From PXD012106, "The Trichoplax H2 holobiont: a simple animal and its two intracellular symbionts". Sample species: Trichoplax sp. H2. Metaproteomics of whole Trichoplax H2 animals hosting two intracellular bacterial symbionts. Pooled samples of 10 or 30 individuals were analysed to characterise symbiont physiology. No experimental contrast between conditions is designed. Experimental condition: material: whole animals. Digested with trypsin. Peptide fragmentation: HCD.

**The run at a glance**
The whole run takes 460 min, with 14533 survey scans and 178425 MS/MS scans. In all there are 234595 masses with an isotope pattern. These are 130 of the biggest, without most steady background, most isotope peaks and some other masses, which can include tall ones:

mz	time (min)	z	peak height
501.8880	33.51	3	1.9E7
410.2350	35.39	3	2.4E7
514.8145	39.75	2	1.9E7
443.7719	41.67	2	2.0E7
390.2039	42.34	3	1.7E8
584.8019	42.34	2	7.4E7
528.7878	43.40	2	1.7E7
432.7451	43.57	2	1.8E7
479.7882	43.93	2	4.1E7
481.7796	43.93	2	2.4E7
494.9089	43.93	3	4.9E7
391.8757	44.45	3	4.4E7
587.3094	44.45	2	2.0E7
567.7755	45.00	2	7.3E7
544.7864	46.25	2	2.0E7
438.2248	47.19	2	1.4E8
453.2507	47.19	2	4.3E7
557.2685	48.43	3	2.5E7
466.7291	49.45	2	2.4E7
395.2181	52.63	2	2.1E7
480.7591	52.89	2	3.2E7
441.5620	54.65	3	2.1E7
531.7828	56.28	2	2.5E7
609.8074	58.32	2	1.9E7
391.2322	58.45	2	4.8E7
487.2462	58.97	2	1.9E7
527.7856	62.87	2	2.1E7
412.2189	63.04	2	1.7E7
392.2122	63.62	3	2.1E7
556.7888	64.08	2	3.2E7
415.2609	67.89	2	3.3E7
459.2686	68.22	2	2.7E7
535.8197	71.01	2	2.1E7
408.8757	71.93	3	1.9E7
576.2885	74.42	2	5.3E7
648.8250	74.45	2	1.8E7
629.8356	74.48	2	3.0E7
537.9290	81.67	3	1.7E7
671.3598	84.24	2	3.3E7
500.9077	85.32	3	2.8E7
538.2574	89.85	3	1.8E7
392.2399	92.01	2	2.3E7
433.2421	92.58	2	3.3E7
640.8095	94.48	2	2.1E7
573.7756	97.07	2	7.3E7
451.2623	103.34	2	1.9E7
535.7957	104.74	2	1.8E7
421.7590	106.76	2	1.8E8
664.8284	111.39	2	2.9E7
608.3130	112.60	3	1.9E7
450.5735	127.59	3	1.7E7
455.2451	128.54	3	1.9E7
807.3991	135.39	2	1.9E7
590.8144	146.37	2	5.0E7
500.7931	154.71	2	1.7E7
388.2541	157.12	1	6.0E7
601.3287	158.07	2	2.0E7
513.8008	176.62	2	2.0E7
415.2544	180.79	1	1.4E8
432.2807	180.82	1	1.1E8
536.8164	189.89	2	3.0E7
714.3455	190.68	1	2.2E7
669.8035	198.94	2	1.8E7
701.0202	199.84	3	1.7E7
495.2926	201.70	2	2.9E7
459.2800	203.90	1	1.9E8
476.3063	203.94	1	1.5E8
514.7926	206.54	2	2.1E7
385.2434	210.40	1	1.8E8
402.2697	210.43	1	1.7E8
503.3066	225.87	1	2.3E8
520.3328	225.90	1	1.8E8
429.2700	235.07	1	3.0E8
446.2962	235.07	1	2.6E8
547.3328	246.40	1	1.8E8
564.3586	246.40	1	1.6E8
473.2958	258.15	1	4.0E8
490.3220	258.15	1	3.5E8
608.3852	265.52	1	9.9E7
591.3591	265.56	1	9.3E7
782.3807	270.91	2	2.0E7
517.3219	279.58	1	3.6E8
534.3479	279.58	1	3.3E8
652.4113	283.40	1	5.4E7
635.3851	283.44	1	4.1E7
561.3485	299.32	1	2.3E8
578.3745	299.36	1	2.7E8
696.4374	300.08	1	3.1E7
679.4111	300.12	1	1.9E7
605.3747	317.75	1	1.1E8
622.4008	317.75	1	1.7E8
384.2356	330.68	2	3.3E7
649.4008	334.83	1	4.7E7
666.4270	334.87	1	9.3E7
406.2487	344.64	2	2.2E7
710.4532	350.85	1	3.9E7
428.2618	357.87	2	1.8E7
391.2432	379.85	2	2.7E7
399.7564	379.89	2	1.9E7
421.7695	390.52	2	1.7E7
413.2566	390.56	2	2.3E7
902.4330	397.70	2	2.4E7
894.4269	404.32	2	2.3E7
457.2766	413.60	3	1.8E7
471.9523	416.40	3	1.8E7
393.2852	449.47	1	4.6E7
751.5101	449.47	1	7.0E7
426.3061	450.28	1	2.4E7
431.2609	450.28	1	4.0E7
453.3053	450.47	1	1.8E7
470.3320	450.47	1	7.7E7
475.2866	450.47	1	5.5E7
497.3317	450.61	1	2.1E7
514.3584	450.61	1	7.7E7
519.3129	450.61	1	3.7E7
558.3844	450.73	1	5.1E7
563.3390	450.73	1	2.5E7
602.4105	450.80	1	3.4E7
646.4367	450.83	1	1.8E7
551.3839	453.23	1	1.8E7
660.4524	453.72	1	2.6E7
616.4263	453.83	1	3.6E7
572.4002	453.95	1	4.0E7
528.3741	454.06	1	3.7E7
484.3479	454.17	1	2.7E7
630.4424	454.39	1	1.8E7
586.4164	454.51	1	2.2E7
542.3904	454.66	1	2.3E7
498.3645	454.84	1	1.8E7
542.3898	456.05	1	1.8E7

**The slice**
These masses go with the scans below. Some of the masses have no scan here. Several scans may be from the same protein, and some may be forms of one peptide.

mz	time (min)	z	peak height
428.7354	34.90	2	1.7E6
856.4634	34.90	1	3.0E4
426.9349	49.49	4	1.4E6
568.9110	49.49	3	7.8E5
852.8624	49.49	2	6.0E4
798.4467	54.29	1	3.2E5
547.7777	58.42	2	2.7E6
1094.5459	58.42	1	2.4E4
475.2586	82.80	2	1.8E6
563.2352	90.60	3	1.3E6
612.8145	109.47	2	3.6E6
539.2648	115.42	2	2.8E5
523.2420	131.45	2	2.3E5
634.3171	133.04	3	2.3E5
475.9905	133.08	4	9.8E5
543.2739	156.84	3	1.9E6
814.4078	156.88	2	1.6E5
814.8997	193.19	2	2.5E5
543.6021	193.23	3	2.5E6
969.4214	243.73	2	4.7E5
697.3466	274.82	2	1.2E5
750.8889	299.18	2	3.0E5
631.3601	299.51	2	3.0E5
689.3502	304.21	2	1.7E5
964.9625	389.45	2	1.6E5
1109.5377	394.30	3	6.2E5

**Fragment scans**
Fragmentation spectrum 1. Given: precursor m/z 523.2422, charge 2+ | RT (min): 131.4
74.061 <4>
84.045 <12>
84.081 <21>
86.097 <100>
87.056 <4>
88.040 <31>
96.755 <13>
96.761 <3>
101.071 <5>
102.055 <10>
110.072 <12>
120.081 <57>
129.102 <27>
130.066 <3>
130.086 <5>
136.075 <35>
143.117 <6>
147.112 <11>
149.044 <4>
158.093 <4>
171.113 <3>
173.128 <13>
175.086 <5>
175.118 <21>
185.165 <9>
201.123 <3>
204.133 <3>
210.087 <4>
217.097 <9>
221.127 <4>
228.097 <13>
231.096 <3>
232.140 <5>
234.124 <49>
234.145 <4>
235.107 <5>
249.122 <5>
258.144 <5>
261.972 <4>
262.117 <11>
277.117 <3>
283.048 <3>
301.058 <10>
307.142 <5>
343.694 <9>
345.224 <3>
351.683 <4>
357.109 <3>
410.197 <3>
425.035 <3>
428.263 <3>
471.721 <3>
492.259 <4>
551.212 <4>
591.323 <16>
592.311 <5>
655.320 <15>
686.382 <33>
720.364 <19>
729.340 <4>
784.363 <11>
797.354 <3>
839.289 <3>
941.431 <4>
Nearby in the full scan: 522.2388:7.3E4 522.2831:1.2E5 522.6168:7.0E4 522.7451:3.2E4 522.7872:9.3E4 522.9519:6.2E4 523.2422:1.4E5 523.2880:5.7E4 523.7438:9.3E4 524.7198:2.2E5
Plausible peptides:
  NFEYM(ox)LGR	99%
Matched peaks: [(84.045, "E-H2O immonium"), (86.097, "L/I immonium"), (87.056, "a1"), (102.055, "E immonium"), (120.081, "F immonium"), (136.075, "Y immonium"), (143.117, "internal-LG-CO"), (158.093, "y1-NH3"), (171.113, "internal-LG"), (175.118, "y1"), (232.140, "y2"), (234.124, "a2"), (249.122, "internal-FE-CO"), (262.117, "b2"), (277.117, "internal-FE"), (345.224, "y3"), (428.263, "y4-CH4SO"), (492.259, "y4"), (591.323, "y5-CH4SO"), (655.320, "y5"), (720.364, "y6-CH4SO"), (784.363, "y6")]

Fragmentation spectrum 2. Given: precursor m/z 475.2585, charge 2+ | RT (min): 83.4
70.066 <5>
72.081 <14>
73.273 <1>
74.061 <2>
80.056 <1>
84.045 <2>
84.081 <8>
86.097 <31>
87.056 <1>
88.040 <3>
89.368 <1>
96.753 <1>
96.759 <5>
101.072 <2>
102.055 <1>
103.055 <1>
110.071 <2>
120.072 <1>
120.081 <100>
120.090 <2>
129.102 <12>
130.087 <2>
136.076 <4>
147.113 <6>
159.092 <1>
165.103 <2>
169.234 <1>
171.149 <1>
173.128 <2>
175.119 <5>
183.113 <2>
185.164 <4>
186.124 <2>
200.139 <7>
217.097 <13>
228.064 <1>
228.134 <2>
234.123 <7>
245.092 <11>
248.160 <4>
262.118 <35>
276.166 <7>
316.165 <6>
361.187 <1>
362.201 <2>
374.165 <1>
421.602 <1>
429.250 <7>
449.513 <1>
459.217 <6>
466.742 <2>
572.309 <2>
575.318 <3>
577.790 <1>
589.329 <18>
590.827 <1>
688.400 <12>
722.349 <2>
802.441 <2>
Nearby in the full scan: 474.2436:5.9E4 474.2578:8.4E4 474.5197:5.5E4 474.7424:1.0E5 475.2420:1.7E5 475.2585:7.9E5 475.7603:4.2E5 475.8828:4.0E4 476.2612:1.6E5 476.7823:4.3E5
Plausible peptides:
  FNVINNTK	99%
Matched peaks: [(72.081, "V immonium"), (74.061, "T immonium"), (84.081, "K-NH3 immonium"), (86.097, "L/I immonium"), (87.056, "N immonium"), (120.081, "F immonium"), (129.102, "y1-H2O"), (130.087, "y1-NH3"), (147.113, "y1"), (200.139, "internal-IN-CO"), (228.134, "internal-IN"), (234.123, "a2"), (245.092, "b2-NH3"), (248.160, "y2"), (262.118, "b2"), (361.187, "b3"), (362.201, "y3"), (459.217, "y4-NH3"), (466.742, "parent-NH3++"), (572.309, "y5-NH3"), (589.329, "y5"), (688.400, "y6"), (802.441, "y7")]

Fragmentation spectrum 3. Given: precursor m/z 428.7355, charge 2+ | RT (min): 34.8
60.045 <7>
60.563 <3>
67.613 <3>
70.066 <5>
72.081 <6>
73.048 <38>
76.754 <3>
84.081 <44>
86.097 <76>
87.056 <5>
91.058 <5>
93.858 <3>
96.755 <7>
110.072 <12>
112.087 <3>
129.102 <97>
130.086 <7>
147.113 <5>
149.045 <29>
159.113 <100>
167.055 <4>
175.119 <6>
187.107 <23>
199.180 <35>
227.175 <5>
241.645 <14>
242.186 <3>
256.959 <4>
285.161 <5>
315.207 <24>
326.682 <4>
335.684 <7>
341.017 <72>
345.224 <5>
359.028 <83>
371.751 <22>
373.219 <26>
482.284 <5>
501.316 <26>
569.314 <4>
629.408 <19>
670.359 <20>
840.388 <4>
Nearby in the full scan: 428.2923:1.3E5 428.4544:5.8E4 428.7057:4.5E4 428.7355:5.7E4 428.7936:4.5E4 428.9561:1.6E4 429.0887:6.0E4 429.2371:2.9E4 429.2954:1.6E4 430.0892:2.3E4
Plausible peptides:
  SVTSHVAR	99%
Matched peaks: [(60.045, "a1"), (72.081, "V immonium"), (110.072, "H immonium"), (112.087, "R-NH3 immonium"), (159.113, "a2"), (175.119, "y1"), (187.107, "b2"), (241.645, "y4++"), (285.161, "y5++"), (326.682, "y6-H2O++"), (335.684, "y6++"), (345.224, "y3"), (482.284, "y4"), (569.314, "y5"), (670.359, "y6")]

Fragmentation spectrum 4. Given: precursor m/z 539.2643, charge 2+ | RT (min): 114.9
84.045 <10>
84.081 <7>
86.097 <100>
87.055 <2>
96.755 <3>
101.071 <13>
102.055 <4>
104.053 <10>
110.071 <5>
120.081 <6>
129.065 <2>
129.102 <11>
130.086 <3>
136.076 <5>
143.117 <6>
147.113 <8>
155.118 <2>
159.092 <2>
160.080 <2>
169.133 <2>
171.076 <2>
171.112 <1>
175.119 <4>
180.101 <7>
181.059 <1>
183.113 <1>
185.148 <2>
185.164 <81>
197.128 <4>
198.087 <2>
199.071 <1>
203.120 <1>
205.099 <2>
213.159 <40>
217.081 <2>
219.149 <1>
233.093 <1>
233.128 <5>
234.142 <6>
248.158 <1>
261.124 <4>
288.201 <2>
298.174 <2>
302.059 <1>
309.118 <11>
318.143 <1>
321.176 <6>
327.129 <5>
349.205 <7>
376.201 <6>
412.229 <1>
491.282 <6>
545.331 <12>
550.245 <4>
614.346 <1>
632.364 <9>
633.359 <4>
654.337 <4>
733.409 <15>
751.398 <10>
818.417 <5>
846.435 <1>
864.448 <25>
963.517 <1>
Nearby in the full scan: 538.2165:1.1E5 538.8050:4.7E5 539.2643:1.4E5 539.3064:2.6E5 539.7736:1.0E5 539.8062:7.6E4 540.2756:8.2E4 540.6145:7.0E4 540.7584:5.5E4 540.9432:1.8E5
Plausible peptides:
  (pyro)-QSQPYGLSSK	99%
Matched peaks: [(84.045, "a1"), (84.081, "K-NH3 immonium"), (86.097, "L/I immonium"), (101.071, "Q immonium"), (129.102, "y1-H2O"), (130.086, "y1-NH3"), (136.076, "Y immonium"), (147.113, "y1"), (171.076, "a2"), (181.059, "b2-H2O"), (199.071, "b2"), (234.142, "y2"), (309.118, "b3-H2O"), (318.143, "internal-PYG"), (321.176, "y3"), (327.129, "b3"), (376.201, "y7++"), (491.282, "y5"), (654.337, "y6"), (751.398, "y7")]
Likely co-fragmented peptide: IVMTSPVTTK [z=2] - b2 213.159, y2 248.158, y3 349.205, y5 545.331, y6 632.364, y7 733.409, y8 864.448, y9 963.517

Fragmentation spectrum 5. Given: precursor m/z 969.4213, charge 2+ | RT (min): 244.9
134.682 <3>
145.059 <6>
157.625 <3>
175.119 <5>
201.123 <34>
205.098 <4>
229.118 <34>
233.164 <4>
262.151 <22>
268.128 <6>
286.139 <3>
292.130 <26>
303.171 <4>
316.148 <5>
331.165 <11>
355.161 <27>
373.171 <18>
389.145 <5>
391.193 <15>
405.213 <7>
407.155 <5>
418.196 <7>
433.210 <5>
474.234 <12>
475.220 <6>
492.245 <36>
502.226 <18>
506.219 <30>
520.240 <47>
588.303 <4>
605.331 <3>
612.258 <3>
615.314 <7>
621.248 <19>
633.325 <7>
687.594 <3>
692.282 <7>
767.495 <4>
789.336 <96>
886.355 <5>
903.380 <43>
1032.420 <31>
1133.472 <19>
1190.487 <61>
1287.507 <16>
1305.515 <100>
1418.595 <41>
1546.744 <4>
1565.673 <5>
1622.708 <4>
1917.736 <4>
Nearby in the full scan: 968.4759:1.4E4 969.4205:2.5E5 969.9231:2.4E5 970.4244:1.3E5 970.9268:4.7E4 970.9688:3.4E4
Plausible peptides:
  DLSGFIDGTENPADDESR	99%
Matched peaks: [(145.059, "internal-SG"), (175.119, "y1"), (201.123, "a2"), (205.098, "internal-GF"), (229.118, "b2"), (262.151, "y2"), (286.139, "internal-IDG"), (292.130, "internal-SGF"), (316.148, "b3"), (355.161, "b4-H2O"), (373.171, "b4"), (391.193, "y3"), (405.213, "internal-LSGF"), (433.210, "internal-GFID"), (492.245, "a5"), (502.226, "b5-H2O"), (506.219, "y4"), (520.240, "b5"), (605.331, "a6"), (615.314, "b6-H2O"), (621.248, "y5"), (633.325, "b6"), (692.282, "y6"), (789.336, "y7"), (886.355, "y8-NH3"), (903.380, "y8"), (1032.420, "y9"), (1133.472, "y10"), (1190.487, "y11"), (1287.507, "y12-H2O"), (1305.515, "y12"), (1418.595, "y13"), (1565.673, "y14")]

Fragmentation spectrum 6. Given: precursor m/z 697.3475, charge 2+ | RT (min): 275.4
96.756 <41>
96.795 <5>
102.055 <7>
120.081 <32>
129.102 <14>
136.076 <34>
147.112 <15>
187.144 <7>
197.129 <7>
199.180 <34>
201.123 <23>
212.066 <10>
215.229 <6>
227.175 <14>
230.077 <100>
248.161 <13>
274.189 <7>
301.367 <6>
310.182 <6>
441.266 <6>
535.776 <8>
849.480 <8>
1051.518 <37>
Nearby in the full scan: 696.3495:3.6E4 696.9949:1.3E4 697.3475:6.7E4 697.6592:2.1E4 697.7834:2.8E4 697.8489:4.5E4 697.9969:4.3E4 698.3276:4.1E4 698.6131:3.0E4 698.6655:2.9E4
Plausible peptides:
  DNLSDDIM(ox)LLTK	90%
Matched peaks: [(129.102, "y1-H2O"), (147.112, "y1"), (199.180, "internal-LL-CO"), (201.123, "internal-LS"), (212.066, "b2-H2O"), (227.175, "internal-LL"), (230.077, "b2"), (248.161, "y2"), (849.480, "y7"), (1051.518, "y9")]

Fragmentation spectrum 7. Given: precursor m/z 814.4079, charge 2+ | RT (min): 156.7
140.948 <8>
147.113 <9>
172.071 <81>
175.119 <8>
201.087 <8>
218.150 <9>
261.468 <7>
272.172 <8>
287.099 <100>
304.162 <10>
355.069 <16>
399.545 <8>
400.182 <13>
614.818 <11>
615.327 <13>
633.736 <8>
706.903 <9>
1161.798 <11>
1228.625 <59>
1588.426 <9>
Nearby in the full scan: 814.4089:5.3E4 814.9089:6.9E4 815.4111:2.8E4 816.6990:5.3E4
Plausible peptides:
  NGDLPSTGGDIFVHAK	90%
Matched peaks: [(147.113, "y1"), (172.071, "b2"), (218.150, "y2"), (287.099, "b3"), (400.182, "b4"), (614.818, "y12++"), (1228.625, "y12")]

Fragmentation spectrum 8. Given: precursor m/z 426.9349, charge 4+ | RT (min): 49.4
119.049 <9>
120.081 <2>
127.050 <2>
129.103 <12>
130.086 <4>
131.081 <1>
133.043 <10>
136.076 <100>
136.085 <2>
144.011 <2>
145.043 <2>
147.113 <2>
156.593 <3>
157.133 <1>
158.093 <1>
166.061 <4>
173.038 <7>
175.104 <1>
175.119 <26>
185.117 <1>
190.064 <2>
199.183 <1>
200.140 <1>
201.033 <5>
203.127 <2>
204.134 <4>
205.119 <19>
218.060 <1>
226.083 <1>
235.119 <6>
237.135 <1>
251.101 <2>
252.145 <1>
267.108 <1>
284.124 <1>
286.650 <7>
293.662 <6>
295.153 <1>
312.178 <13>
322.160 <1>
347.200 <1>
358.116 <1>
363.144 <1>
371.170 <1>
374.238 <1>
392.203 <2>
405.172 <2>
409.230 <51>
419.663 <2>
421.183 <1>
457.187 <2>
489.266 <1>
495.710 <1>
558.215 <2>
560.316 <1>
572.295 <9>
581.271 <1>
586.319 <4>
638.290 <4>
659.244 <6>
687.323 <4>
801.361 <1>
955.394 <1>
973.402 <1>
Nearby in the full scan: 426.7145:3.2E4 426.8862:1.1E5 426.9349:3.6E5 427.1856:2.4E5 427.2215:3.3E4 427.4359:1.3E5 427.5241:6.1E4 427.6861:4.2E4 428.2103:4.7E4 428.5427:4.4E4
Plausible peptides:
  C(cam)GGTVHENYDYPHR	90%
Matched peaks: [(133.043, "a1"), (136.076, "Y immonium"), (156.593, "y2++"), (158.093, "y1-NH3"), (175.119, "y1"), (190.064, "a2"), (205.119, "y3++"), (218.060, "b2"), (235.119, "internal-PH"), (237.135, "internal-VH"), (267.108, "internal-HE"), (286.650, "y4++"), (295.153, "y2-NH3"), (312.178, "y2"), (358.116, "b4-H2O"), (392.203, "y3-NH3"), (409.230, "y3"), (419.663, "b8-NH3++"), (457.187, "b5-H2O"), (558.215, "b10-H2O++"), (572.295, "y4"), (687.323, "y5")]

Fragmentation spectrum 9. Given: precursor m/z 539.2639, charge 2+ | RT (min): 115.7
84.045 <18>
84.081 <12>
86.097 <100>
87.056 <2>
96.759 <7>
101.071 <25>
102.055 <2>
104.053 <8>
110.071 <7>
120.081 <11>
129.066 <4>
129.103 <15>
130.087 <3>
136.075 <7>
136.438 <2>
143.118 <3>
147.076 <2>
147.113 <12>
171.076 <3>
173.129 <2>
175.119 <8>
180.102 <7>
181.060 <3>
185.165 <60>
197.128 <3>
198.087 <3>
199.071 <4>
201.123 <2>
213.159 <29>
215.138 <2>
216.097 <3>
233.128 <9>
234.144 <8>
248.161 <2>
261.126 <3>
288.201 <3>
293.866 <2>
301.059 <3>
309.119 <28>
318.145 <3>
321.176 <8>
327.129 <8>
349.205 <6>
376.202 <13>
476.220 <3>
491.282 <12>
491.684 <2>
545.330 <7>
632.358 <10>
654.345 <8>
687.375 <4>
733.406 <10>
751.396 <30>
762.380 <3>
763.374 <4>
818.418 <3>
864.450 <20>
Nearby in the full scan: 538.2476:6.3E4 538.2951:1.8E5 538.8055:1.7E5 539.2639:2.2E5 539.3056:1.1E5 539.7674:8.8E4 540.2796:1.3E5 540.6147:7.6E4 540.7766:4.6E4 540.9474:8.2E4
Same precursor as scan 4. Recurring here: that scan's b3, y1, y2, y3, y5, y6, y7 and y7++.
Plausible peptides:
  (pyro)-QSQPYGLSSK	99%
Matched peaks: [(84.045, "a1"), (84.081, "K-NH3 immonium"), (86.097, "L/I immonium"), (101.071, "Q immonium"), (129.103, "y1-H2O"), (130.087, "y1-NH3"), (136.075, "Y immonium"), (147.113, "y1"), (171.076, "a2"), (173.129, "internal-LS-CO"), (181.060, "b2-H2O"), (198.087, "internal-SQ-H2O"), (199.071, "b2"), (201.123, "internal-LS"), (216.097, "internal-SQ"), (234.144, "y2"), (309.119, "b3-H2O"), (318.145, "internal-PYG"), (321.176, "y3"), (327.129, "b3"), (376.202, "y7++"), (491.282, "y5"), (654.345, "y6"), (751.396, "y7")]

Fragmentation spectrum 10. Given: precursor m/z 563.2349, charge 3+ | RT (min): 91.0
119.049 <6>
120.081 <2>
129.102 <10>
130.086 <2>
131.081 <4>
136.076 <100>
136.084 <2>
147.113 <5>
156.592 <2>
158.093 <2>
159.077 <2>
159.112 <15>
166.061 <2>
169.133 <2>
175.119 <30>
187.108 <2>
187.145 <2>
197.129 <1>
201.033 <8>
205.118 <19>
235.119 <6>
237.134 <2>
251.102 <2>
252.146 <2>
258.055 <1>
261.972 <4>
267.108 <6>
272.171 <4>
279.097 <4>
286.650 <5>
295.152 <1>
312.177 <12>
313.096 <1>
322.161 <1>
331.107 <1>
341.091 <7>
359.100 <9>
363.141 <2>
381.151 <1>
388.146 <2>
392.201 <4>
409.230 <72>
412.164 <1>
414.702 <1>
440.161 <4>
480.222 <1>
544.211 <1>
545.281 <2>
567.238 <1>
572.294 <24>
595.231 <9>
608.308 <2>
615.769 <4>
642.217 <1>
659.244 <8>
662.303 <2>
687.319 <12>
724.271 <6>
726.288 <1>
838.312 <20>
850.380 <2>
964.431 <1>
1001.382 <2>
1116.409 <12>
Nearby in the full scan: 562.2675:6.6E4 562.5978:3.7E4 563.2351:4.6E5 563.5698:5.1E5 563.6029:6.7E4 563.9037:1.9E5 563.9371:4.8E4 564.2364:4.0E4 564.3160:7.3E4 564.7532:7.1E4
Against scan 8, this peptide measures about 17.03 Da lighter. Shared peaks include scan 8's y1, y2, y2++, y3, y3++, y4, y4++ and y5. Moved by the same mass: that scan's b2 to 201.033.
Plausible peptides:
  C(pyrocam)GGTVHENYDYPHR	75%
  another sequence or form	25%
Matched peaks: [(131.081, "internal-GT-CO"), (136.076, "Y immonium"), (156.592, "y2++"), (158.093, "y1-NH3"), (159.077, "internal-GT"), (175.119, "y1"), (201.033, "b2"), (205.118, "y3++"), (235.119, "internal-PH"), (237.134, "internal-VH"), (251.102, "internal-YD-CO"), (258.055, "b3"), (267.108, "internal-HE"), (279.097, "internal-YD"), (286.650, "y4++"), (295.152, "y2-NH3"), (312.177, "y2"), (331.107, "a4"), (341.091, "b4-H2O"), (359.100, "b4"), (363.141, "internal-HEN-H2O"), (381.151, "internal-HEN"), (392.201, "y3-NH3"), (409.230, "y3"), (440.161, "b5-H2O"), (480.222, "internal-VHEN"), (544.211, "internal-HENY"), (567.238, "a6"), (572.294, "y4"), (595.231, "b6"), (615.769, "y9++"), (687.319, "y5"), (724.271, "b7"), (838.312, "b8"), (850.380, "y6"), (964.431, "y7"), (1001.382, "b9"), (1116.409, "b10")]

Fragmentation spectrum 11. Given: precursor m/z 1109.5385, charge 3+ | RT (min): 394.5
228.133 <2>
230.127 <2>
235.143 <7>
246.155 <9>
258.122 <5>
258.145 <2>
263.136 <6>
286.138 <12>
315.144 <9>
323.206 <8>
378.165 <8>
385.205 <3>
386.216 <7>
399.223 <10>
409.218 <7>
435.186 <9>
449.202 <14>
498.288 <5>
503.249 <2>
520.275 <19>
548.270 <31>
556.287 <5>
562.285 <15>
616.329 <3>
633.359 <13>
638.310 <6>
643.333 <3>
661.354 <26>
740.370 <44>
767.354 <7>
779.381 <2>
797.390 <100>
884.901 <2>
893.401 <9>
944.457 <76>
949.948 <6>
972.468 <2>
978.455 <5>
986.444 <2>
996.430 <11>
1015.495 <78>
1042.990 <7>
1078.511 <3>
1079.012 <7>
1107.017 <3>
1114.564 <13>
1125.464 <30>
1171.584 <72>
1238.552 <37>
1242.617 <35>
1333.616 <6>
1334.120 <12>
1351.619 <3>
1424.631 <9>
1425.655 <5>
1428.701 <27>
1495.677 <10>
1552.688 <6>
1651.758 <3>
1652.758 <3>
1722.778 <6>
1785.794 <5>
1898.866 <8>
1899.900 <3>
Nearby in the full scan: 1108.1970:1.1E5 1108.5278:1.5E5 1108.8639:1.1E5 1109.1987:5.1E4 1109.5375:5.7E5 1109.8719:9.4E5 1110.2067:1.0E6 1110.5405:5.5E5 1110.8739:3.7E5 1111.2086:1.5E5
Plausible peptides:
  YVDGIIPPKEADENDEIWAGVAFGPSFYAR	99%
Matched peaks: [(228.133, "internal-AGV"), (230.127, "internal-WA-CO"), (235.143, "a2"), (246.155, "y2"), (258.122, "internal-WA"), (258.145, "internal-KE"), (263.136, "b2"), (286.138, "internal-DGI"), (315.144, "internal-WAG"), (323.206, "internal-PPK"), (378.165, "b3"), (385.205, "internal-VDGI"), (399.223, "internal-DGII"), (409.218, "y3"), (435.186, "b4"), (520.275, "a5"), (548.270, "b5"), (556.287, "y4"), (633.359, "a6"), (638.310, "internal-PPKEAD"), (661.354, "b6"), (740.370, "y6"), (779.381, "y7-H2O"), (797.390, "y7"), (884.901, "b16-NH3++"), (893.401, "b16++"), (944.457, "y8"), (949.948, "b17++"), (1015.495, "y9"), (1042.990, "b18++"), (1078.511, "b19++"), (1079.012, "b19++ isotope"), (1107.017, "b20++"), (1114.564, "y10"), (1171.584, "y11"), (1242.617, "y12"), (1333.616, "y24++"), (1334.120, "b25-NH3++"), (1428.701, "y13"), (1785.794, "b16"), (1899.900, "y17")]

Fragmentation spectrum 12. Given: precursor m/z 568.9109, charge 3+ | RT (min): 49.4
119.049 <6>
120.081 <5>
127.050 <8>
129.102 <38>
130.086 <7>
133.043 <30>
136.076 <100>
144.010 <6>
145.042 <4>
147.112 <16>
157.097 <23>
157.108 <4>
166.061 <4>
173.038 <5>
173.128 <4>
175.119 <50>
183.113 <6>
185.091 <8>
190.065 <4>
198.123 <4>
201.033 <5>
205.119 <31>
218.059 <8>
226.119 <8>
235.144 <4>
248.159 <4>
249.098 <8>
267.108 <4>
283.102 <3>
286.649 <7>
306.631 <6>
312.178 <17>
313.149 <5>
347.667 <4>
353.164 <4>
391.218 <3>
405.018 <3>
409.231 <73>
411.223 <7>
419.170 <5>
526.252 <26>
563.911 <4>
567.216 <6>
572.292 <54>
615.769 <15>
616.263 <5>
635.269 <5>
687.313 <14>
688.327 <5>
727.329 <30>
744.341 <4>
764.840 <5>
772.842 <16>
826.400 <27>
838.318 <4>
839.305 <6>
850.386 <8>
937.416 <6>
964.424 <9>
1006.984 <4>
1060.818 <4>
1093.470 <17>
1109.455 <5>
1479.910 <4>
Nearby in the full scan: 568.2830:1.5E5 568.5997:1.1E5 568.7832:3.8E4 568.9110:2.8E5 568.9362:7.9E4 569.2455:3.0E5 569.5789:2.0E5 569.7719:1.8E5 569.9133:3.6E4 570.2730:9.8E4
Same neutral mass as scan 8, in a different charge state and at about the same time. The peaks in common include that scan's b2, y1, y2, y3, y3++, y4, y4++ and y5.
Plausible peptides:
  C(cam)GGTVHENYDYPHR	99%
Matched peaks: [(133.043, "a1"), (136.076, "Y immonium"), (157.108, "y1-H2O"), (175.119, "y1"), (190.065, "a2"), (205.119, "y3++"), (218.059, "b2"), (249.098, "internal-HE-H2O"), (267.108, "internal-HE"), (286.649, "y4++"), (306.631, "b6++"), (312.178, "y2"), (391.218, "y3-H2O"), (409.231, "y3"), (419.170, "b8-H2O++"), (567.216, "b10++"), (572.292, "y4"), (615.769, "y9++"), (687.313, "y5"), (744.341, "y12++"), (772.842, "y13++"), (838.318, "b8-NH3"), (850.386, "y6"), (964.424, "y7"), (1093.470, "y8")]

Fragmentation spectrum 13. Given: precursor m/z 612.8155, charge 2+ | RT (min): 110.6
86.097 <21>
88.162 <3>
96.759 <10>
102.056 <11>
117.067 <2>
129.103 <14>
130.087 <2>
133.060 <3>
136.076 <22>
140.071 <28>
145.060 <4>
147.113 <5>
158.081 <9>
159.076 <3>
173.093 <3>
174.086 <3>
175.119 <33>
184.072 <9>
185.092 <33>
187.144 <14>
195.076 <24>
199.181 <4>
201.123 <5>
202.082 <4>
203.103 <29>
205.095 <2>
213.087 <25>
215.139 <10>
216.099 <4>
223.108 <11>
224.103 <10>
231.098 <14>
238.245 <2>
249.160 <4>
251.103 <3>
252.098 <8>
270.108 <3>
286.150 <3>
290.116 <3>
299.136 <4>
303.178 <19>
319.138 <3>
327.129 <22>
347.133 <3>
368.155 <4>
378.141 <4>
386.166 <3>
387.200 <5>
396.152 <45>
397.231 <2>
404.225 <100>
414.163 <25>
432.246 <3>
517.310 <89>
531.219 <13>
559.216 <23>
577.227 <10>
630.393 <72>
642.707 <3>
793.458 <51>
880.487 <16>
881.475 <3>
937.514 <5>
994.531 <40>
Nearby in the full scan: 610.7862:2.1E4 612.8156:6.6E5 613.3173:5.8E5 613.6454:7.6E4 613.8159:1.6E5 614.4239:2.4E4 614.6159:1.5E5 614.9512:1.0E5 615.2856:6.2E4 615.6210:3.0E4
Plausible peptides:
  ETGGSYLITQR	99%
Matched peaks: [(86.097, "L/I immonium"), (102.056, "a1"), (117.067, "internal-GS-CO"), (136.076, "Y immonium"), (145.060, "internal-GS"), (159.076, "internal-TG"), (175.119, "y1"), (184.072, "internal-GGS-H2O"), (187.144, "internal-IT-CO"), (202.082, "internal-GGS"), (203.103, "a2"), (213.087, "b2-H2O"), (215.139, "internal-IT"), (216.099, "internal-TGG"), (223.108, "internal-SY-CO"), (231.098, "b2"), (251.103, "internal-SY"), (270.108, "b3-H2O"), (286.150, "y2-NH3"), (303.178, "y2"), (327.129, "b4-H2O"), (387.200, "y3-NH3"), (397.231, "y6++"), (404.225, "y3"), (414.163, "b5-H2O"), (517.310, "y4"), (577.227, "b6-H2O"), (630.393, "y5"), (793.458, "y6"), (880.487, "y7"), (937.514, "y8"), (994.531, "y9")]

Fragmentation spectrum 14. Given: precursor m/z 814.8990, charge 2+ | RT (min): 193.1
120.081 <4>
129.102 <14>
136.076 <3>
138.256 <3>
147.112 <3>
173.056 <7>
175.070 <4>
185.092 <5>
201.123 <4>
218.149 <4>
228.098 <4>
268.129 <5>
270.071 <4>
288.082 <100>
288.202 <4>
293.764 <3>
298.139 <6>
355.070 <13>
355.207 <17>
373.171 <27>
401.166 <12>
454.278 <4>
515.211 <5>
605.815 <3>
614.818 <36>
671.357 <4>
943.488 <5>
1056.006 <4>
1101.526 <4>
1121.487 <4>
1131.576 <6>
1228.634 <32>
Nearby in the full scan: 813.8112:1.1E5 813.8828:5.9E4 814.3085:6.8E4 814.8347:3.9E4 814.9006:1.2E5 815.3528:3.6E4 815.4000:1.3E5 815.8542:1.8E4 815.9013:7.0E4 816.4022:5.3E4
Against scan 7, this peptide measures about 0.98 Da heavier. The peaks in common include scan 7's y1, y2, y12 and y12++. Moved by the same mass: that scan's b2 to 173.056, b3 to 288.082, b4 to 401.166.
Plausible peptides:
  N(deam)GDLPSTGGDIFVHAK	98%
Matched peaks: [(120.081, "F immonium"), (129.102, "y1-H2O"), (147.112, "y1"), (173.056, "b2"), (185.092, "internal-PS"), (201.123, "y2-NH3"), (218.149, "y2"), (270.071, "b3-H2O"), (288.082, "b3"), (355.207, "y3"), (373.171, "a4"), (401.166, "b4"), (454.278, "y4"), (515.211, "internal-PSTGGD"), (605.815, "y12-H2O++"), (614.818, "y12++"), (671.357, "y13++"), (943.488, "y9"), (1131.576, "y11"), (1228.634, "y12")]

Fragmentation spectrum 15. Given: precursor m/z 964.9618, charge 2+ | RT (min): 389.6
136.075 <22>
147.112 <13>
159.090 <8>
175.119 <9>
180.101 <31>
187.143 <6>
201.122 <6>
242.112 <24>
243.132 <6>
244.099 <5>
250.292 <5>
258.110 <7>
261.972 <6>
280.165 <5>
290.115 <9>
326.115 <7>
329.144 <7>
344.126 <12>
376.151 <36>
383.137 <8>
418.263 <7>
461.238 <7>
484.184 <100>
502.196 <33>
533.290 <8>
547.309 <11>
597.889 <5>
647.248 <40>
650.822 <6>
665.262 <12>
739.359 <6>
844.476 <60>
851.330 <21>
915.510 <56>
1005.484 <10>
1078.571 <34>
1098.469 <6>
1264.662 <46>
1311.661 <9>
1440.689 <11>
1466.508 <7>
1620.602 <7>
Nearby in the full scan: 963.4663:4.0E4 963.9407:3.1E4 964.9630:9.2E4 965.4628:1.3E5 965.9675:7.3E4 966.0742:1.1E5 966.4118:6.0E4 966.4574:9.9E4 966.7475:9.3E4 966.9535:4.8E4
Plausible peptides:
  C(pyrocam)VTGTYWYAPSLSELAK	70%
  another sequence or form	30%
Matched peaks: [(136.075, "Y immonium"), (147.112, "y1"), (159.090, "W immonium"), (201.122, "y2-NH3"), (243.132, "internal-EL"), (326.115, "b3-H2O"), (344.126, "b3"), (383.137, "b4-H2O"), (484.184, "b5-H2O"), (502.196, "b5"), (547.309, "y5"), (647.248, "b6-H2O"), (665.262, "b6"), (844.476, "y8"), (851.330, "b7"), (915.510, "y9"), (1078.571, "y10"), (1264.662, "y11")]

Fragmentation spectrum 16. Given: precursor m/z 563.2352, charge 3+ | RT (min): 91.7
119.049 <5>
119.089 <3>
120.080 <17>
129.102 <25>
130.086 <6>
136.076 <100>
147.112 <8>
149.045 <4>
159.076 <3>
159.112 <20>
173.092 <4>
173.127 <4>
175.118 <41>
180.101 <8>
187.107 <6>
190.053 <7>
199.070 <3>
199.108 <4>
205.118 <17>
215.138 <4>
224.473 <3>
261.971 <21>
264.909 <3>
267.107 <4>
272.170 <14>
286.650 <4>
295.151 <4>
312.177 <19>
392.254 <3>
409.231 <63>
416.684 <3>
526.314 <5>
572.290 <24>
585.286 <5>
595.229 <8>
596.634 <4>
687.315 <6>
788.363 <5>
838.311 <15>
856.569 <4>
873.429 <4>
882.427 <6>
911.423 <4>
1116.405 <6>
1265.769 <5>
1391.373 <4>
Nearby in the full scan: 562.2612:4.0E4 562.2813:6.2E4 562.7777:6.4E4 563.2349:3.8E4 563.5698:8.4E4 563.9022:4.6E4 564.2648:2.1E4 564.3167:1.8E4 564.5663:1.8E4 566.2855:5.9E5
Against scan 8, this peptide measures about 17.03 Da lighter. The peaks in common include scan 8's y1, y2, y3, y3++, y4, y4++ and y5.
Plausible peptides:
  C(pyrocam)GGTVHENYDYPHR	65%
  another sequence or form	35%
Matched peaks: [(136.076, "Y immonium"), (159.076, "internal-GT"), (175.118, "y1"), (205.118, "y3++"), (267.107, "internal-HE"), (286.650, "y4++"), (295.151, "y2-NH3"), (312.177, "y2"), (409.231, "y3"), (416.684, "y6-H2O++"), (572.290, "y4"), (595.229, "b6"), (687.315, "y5"), (838.311, "b8"), (1116.405, "b10")]

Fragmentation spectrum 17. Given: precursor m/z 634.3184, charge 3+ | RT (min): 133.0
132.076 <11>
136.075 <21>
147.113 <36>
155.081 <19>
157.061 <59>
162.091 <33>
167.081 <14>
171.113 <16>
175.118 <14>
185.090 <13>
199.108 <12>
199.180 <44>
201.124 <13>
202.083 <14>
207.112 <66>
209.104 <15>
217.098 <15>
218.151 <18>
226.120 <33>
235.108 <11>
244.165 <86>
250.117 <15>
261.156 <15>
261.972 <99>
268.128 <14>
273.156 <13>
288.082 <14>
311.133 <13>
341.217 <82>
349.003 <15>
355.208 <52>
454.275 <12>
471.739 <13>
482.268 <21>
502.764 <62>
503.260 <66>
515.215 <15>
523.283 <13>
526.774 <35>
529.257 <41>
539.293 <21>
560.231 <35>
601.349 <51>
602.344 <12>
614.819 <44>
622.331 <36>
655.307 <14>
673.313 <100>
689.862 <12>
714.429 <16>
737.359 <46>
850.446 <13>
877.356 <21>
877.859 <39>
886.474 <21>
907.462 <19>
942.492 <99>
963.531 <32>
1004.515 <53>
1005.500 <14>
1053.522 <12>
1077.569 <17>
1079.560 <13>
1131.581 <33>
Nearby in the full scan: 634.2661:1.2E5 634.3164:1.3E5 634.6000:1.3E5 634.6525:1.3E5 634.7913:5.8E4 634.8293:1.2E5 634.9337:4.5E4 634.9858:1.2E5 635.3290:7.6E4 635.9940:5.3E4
Compared with scan 14, the neutral mass is about 272.15 Da heavier. Shared peaks include scan 14's y1, y2, y3, y4, y11 and y12++. Moved by the same mass: that scan's b3 to 560.231 (b6 here), b4 to 673.313 (b7 here).
Plausible peptides:
  SGKN(deam)GDLPSTGGDIFVHAK	90%
Matched peaks: [(147.113, "y1"), (201.124, "y2-NH3"), (218.151, "y2"), (273.156, "b3"), (288.082, "internal-N(deam)GD"), (355.208, "y3"), (454.275, "y4"), (560.231, "b6"), (601.349, "y5"), (614.819, "y12++"), (655.307, "b7-H2O"), (673.313, "b7"), (714.429, "y6"), (886.474, "y8"), (907.462, "y18++"), (1131.581, "y11")]

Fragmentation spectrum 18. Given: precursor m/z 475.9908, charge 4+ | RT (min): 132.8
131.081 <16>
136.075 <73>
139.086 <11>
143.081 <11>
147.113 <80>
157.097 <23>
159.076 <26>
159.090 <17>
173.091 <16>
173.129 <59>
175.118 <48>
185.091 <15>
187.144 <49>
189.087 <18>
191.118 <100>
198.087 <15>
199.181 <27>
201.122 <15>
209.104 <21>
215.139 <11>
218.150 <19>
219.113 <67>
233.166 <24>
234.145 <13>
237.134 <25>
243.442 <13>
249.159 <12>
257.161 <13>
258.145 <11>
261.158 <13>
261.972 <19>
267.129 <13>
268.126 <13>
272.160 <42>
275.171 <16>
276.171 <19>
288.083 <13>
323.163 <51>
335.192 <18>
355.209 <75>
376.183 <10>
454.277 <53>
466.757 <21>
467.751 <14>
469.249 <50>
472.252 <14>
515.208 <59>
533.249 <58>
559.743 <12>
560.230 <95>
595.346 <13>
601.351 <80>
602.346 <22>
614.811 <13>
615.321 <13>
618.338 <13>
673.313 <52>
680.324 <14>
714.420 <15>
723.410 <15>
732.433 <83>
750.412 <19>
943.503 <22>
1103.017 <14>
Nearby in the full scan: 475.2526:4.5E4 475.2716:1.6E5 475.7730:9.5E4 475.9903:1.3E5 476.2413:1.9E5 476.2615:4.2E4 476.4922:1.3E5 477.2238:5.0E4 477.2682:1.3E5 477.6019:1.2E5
Same neutral mass as scan 17, in a different charge state and at about the same time. Recurring here: scan 17's b7, y1, y2, y3, y4, y5, y6 and y12++.
Plausible peptides:
  SGKN(deam)GDLPSTGGDIFVHAK	90%
Matched peaks: [(147.113, "y1"), (201.122, "y5+++"), (218.150, "y2"), (288.083, "internal-N(deam)GD"), (355.209, "y3"), (376.183, "internal-DIF"), (454.277, "y4"), (472.252, "y9++"), (515.208, "internal-PSTGGD"), (560.230, "b6"), (601.351, "y5"), (614.811, "y12++"), (673.313, "b7"), (714.420, "y6"), (943.503, "y9")]

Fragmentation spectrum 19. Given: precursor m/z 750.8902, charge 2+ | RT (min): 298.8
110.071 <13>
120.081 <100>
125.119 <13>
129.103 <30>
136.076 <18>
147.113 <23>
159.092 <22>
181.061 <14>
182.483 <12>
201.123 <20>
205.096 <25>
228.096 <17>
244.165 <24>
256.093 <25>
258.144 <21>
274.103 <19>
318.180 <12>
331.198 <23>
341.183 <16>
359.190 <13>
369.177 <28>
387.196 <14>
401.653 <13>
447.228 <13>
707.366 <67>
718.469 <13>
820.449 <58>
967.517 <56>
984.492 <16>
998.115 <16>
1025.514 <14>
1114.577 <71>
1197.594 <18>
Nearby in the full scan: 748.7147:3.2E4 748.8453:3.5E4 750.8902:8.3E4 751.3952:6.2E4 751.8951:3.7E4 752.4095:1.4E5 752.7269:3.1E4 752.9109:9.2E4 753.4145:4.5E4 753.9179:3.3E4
Plausible peptides:
  ESGLFFIAYAASPK	99%
Matched peaks: [(120.081, "F immonium"), (129.103, "y1-H2O"), (136.076, "Y immonium"), (147.113, "y1"), (244.165, "y2"), (256.093, "b3-H2O"), (258.144, "internal-SGL"), (274.103, "b3"), (318.180, "internal-GLF"), (331.198, "y3"), (369.177, "b4-H2O"), (707.366, "y7"), (820.449, "y8"), (967.517, "y9"), (1114.577, "y10")]

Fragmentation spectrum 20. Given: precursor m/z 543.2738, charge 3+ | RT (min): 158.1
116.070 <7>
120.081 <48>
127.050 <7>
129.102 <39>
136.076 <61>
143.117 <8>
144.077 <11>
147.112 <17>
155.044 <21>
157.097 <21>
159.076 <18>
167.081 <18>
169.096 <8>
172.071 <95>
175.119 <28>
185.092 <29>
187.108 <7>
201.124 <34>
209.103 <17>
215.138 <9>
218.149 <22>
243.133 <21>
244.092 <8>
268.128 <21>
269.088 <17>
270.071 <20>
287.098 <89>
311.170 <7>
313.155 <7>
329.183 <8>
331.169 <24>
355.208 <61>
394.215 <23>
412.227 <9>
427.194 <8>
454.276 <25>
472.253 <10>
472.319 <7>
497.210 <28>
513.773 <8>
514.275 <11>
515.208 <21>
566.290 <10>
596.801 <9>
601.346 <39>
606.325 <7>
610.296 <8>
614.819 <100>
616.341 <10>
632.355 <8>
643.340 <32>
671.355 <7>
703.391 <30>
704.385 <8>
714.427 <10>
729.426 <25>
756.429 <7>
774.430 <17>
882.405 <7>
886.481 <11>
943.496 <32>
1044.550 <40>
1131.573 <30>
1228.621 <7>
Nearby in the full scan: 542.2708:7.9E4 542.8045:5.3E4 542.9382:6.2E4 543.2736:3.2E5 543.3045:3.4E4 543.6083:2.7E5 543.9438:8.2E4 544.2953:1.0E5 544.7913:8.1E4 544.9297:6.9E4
Same neutral mass as scan 7, at another charge. Shared peaks include that scan's b2, b3, y1, y2, y12 and y12++.
Plausible peptides:
  NGDLPSTGGDIFVHAK	99%
Matched peaks: [(120.081, "F immonium"), (129.102, "y1-H2O"), (144.077, "a2"), (147.112, "y1"), (155.044, "b2-NH3"), (157.097, "internal-PS-CO"), (159.076, "internal-TG"), (167.081, "internal-PS-H2O"), (172.071, "b2"), (185.092, "internal-PS"), (201.124, "y2-NH3"), (209.103, "internal-HA"), (218.149, "y2"), (269.088, "b3-H2O"), (270.071, "b3-NH3"), (287.098, "b3"), (355.208, "y3"), (454.276, "y4"), (472.253, "y9++"), (513.773, "y10-H2O++"), (515.208, "internal-PSTGGD"), (566.290, "y11++"), (601.346, "y5"), (614.819, "y12++"), (671.355, "y13++"), (714.427, "y6"), (886.481, "y8"), (943.496, "y9"), (1044.550, "y10"), (1131.573, "y11"), (1228.621, "y12")]

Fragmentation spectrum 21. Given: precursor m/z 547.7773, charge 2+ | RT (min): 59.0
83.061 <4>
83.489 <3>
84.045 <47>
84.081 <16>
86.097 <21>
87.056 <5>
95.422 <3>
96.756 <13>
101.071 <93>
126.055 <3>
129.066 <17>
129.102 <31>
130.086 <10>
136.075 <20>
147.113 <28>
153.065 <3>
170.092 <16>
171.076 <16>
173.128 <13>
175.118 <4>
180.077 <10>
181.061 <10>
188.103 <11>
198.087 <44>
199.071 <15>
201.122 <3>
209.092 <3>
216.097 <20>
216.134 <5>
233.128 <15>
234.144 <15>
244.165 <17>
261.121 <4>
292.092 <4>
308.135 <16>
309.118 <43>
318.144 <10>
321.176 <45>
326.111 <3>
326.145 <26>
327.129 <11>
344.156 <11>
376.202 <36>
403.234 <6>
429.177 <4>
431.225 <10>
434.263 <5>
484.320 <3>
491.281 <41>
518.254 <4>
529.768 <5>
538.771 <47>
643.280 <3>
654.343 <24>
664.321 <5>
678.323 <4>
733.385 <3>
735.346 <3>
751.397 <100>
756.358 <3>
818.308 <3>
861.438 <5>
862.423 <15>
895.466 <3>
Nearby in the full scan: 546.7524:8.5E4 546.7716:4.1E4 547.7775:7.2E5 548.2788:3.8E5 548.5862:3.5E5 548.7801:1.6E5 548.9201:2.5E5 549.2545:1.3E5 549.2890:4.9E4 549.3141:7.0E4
Relative to scan 4, the neutral mass is about 17.03 Da heavier. Recurring here: scan 4's y1, y2, y3, y5, y6, y7 and y7++. Shifted by that mass: scan 4's b2 to 216.097, b3 to 344.156.
Plausible peptides:
  QSQPYGLSSK	99%
Matched peaks: [(84.045, "Q-NH3 immonium"), (84.081, "K-NH3 immonium"), (86.097, "L/I immonium"), (101.071, "a1"), (129.102, "y1-H2O"), (130.086, "y1-NH3"), (136.075, "Y immonium"), (147.113, "y1"), (173.128, "internal-LS-CO"), (188.103, "a2"), (198.087, "b2-H2O"), (199.071, "b2-NH3"), (201.122, "internal-LS"), (216.097, "b2"), (216.134, "y2-H2O"), (233.128, "internal-PY-CO"), (234.144, "y2"), (261.121, "internal-PY"), (318.144, "internal-PYG"), (321.176, "y3"), (326.145, "b3-H2O"), (327.129, "b3-NH3"), (344.156, "b3"), (376.202, "y7++"), (431.225, "y8-H2O++"), (434.263, "y4"), (491.281, "y5"), (538.771, "parent-H2O++"), (643.280, "b6-H2O"), (654.343, "y6"), (733.385, "y7-H2O"), (751.397, "y7"), (756.358, "b7-H2O"), (861.438, "y8-H2O"), (862.423, "y8-NH3")]

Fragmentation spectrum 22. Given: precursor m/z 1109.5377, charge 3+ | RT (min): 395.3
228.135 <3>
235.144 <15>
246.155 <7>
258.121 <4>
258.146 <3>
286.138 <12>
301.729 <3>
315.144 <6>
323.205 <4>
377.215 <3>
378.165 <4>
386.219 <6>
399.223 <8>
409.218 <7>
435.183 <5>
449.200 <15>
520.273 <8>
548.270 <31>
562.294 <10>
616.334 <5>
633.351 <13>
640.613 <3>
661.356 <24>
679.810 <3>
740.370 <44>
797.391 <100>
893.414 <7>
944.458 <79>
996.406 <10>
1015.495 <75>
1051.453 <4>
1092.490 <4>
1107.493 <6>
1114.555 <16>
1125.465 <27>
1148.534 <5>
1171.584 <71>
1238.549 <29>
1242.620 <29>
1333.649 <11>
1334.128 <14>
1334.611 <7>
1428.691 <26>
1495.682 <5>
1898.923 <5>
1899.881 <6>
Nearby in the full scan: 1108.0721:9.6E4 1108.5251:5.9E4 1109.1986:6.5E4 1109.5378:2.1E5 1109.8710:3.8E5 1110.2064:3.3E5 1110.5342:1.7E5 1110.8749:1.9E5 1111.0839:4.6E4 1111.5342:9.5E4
The same precursor as scan 11. Shared peaks include scan 11's y7, y8, y9, y10, y11, y12, y13 and y17.
Plausible peptides:
  YVDGIIPPKEADENDEIWAGVAFGPSFYAR	99%
Matched peaks: [(228.135, "internal-AGV"), (235.144, "a2"), (246.155, "y2"), (258.121, "internal-WA"), (258.146, "internal-KE"), (286.138, "internal-DGI"), (315.144, "internal-WAG"), (323.205, "internal-PPK"), (378.165, "b3"), (399.223, "internal-DGII"), (409.218, "y3"), (435.183, "b4"), (520.273, "a5"), (548.270, "b5"), (661.356, "b6"), (740.370, "y6"), (797.391, "y7"), (893.414, "b16++"), (944.458, "y8"), (1015.495, "y9"), (1114.555, "y10"), (1171.584, "y11"), (1242.620, "y12"), (1334.128, "b25-NH3++"), (1428.691, "y13"), (1899.881, "y17")]

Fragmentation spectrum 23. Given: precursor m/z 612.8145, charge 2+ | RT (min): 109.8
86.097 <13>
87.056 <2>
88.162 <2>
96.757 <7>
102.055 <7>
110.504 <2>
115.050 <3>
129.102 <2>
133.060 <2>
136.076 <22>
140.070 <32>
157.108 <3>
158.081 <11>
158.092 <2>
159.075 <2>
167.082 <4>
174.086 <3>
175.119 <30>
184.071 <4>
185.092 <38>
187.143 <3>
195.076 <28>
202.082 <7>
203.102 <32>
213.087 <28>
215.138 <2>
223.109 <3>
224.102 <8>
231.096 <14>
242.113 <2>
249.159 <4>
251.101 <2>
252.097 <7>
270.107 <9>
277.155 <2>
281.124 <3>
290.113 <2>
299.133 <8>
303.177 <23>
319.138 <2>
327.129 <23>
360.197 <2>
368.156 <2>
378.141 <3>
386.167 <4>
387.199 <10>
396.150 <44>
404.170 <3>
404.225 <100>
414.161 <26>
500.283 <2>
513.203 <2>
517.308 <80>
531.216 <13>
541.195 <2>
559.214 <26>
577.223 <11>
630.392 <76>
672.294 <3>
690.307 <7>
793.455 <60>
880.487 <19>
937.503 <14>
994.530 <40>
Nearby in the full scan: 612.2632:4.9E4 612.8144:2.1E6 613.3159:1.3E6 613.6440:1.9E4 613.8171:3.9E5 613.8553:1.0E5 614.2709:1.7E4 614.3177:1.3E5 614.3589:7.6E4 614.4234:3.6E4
The same precursor as scan 13. The peaks in common include that scan's y2, y3, y4, y5, y6, y7, y8 and y9.
Plausible peptides:
  ETGGSYLITQR	99%
Matched peaks: [(86.097, "L/I immonium"), (87.056, "internal-GG-CO"), (102.055, "a1"), (115.050, "internal-GG"), (136.076, "Y immonium"), (157.108, "y1-H2O"), (158.092, "y1-NH3"), (159.075, "internal-TG"), (175.119, "y1"), (184.071, "internal-GGS-H2O"), (187.143, "internal-IT-CO"), (202.082, "internal-GGS"), (203.102, "a2"), (213.087, "b2-H2O"), (215.138, "internal-IT"), (223.109, "internal-SY-CO"), (231.096, "b2"), (249.159, "internal-YL-CO"), (251.101, "internal-SY"), (270.107, "b3-H2O"), (277.155, "internal-YL"), (303.177, "y2"), (327.129, "b4-H2O"), (387.199, "y3-NH3"), (404.225, "y3"), (414.161, "b5-H2O"), (500.283, "y4-NH3"), (517.308, "y4"), (577.223, "b6-H2O"), (630.392, "y5"), (690.307, "b7-H2O"), (793.455, "y6"), (880.487, "y7"), (937.503, "y8"), (994.530, "y9")]

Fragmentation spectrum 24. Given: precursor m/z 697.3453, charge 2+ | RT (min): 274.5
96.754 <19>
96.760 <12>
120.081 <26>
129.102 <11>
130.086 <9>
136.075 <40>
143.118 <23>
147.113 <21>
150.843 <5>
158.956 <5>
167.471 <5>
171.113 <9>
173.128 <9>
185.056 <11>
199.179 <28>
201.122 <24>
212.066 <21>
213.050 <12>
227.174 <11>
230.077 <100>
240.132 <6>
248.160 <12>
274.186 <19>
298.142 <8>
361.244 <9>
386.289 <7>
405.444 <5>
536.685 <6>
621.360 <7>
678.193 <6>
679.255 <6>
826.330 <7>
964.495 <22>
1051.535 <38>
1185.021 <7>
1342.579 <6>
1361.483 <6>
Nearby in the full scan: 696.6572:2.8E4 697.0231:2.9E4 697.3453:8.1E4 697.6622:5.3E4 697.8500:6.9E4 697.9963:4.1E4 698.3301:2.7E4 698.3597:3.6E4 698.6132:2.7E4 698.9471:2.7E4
Same precursor as scan 6. The peaks in common include that scan's b2, y1, y2 and y9.
Plausible peptides:
  DNLSDDIM(ox)LLTK	99%
Matched peaks: [(129.102, "y1-H2O"), (130.086, "y1-NH3"), (147.113, "y1"), (173.128, "internal-LS-CO"), (199.179, "internal-LL-CO"), (201.122, "internal-LS"), (212.066, "b2-H2O"), (213.050, "b2-NH3"), (227.174, "internal-LL"), (230.077, "b2"), (248.160, "y2"), (361.244, "y3"), (621.360, "y5"), (964.495, "y8"), (1051.535, "y9")]

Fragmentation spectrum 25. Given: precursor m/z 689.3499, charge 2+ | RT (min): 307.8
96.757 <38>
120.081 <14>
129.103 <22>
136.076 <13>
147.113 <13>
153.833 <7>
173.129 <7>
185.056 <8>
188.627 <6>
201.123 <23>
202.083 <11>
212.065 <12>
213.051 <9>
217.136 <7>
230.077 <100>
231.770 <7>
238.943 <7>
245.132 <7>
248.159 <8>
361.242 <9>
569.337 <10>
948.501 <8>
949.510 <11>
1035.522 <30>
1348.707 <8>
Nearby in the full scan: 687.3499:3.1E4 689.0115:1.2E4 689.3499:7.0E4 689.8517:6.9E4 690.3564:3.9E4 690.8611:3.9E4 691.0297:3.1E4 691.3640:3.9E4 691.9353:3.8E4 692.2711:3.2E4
Relative to scan 24, this peptide measures about 15.99 Da lighter. Shared peaks include that scan's b2, y1, y2 and y3. Shifted by that mass: that scan's y8 to 948.501, y9 to 1035.522.
Plausible peptides:
  DNLSDDIMLLTK	99%
Matched peaks: [(129.103, "y1-H2O"), (147.113, "y1"), (173.129, "internal-LS-CO"), (201.123, "internal-LS"), (202.083, "a2"), (212.065, "b2-H2O"), (213.051, "b2-NH3"), (217.136, "internal-IM-CO"), (230.077, "b2"), (245.132, "internal-IM"), (248.159, "y2"), (361.242, "y3"), (948.501, "y8"), (1035.522, "y9")]

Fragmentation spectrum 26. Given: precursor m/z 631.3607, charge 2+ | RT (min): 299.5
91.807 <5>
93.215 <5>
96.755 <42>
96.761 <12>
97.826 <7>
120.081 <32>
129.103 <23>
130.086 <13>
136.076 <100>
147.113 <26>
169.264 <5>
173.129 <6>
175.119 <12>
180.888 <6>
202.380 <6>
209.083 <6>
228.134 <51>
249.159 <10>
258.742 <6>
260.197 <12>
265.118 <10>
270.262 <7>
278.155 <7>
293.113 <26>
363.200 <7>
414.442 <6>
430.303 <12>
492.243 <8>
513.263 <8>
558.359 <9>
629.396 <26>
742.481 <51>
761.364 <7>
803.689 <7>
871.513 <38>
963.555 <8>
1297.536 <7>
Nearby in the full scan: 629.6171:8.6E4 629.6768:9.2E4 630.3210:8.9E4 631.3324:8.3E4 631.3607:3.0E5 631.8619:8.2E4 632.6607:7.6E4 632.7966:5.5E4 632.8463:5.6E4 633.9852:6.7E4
Plausible peptides:
  GGLYELAQAVLK	99%
Matched peaks: [(129.103, "y1-H2O"), (130.086, "y1-NH3"), (136.076, "Y immonium"), (147.113, "y1"), (228.134, "b3"), (260.197, "y2"), (265.118, "internal-YE-CO"), (293.113, "internal-YE"), (430.303, "y4"), (558.359, "y5"), (629.396, "y6"), (742.481, "y7")]

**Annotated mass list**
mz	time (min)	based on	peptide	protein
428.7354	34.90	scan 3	SVTSHVAR	Dyp-type peroxidase (B3RLX2)
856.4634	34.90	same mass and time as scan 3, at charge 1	SVTSHVAR	Dyp-type peroxidase (B3RLX2)
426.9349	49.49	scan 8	C(cam)GGTVHENYDYPHR	Dyp-type peroxidase (B3RLX2)
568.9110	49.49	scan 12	C(cam)GGTVHENYDYPHR	Dyp-type peroxidase (B3RLX2)
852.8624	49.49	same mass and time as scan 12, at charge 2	C(cam)GGTVHENYDYPHR	Dyp-type peroxidase (B3RLX2)
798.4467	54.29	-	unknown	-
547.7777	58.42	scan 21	QSQPYGLSSK	Dyp-type peroxidase (B3RLX2)
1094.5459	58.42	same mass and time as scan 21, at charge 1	QSQPYGLSSK	Dyp-type peroxidase (B3RLX2)
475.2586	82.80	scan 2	FNVINNTK	Dyp-type peroxidase (B3RLX2)
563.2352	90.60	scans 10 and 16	C(pyrocam)GGTVHENYDYPHR (uncertain)	Dyp-type peroxidase (B3RLX2), if the peptide is right
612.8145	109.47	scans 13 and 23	ETGGSYLITQR	Dyp-type peroxidase (B3RLX2)
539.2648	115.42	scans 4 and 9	(pyro)-QSQPYGLSSK	Dyp-type peroxidase (B3RLX2)
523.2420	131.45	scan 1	NFEYM(ox)LGR	Dyp-type peroxidase (B3RLX2)
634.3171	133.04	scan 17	SGKN(deam)GDLPSTGGDIFVHAK	Dyp-type peroxidase (B3RLX2)
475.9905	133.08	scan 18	SGKN(deam)GDLPSTGGDIFVHAK	Dyp-type peroxidase (B3RLX2)
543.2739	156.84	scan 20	NGDLPSTGGDIFVHAK	Dyp-type peroxidase (B3RLX2)
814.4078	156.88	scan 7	NGDLPSTGGDIFVHAK	Dyp-type peroxidase (B3RLX2)
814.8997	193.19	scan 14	N(deam)GDLPSTGGDIFVHAK	Dyp-type peroxidase (B3RLX2)
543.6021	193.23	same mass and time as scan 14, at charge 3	N(deam)GDLPSTGGDIFVHAK	Dyp-type peroxidase (B3RLX2)
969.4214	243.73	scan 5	DLSGFIDGTENPADDESR	Dyp-type peroxidase (B3RLX2)
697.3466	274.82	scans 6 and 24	DNLSDDIM(ox)LLTK	Dyp-type peroxidase (B3RLX2)
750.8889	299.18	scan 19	ESGLFFIAYAASPK	Dyp-type peroxidase (B3RLX2)
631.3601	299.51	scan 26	GGLYELAQAVLK	Dyp-type peroxidase (B3RLX2)
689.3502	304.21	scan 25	DNLSDDIMLLTK	Dyp-type peroxidase (B3RLX2)
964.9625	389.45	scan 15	C(pyrocam)VTGTYWYAPSLSELAK (uncertain)	Dyp-type peroxidase (B3RLX2), if the peptide is right
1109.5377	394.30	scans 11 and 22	YVDGIIPPKEADENDEIWAGVAFGPSFYAR	Dyp-type peroxidase (B3RLX2)

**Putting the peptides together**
- Scans 1, 2, 3, 4, 5, 6, 7, 8, 9, 11, 12, 13, 14, 17, 18, 19, 20, 21, 22, 23, 24, 25 and 26: 13 peptides of Dyp-type peroxidase (TRIADDRAFT_20245, B3RLX2, Trichoplax adhaerens). These scans cover residues 35-97, 102-113, 136-153, 161-171, 176-183, 205-212, 230-261 and 268-279 of its 298 residues. Scans 10, 15 and 16 may belong here too.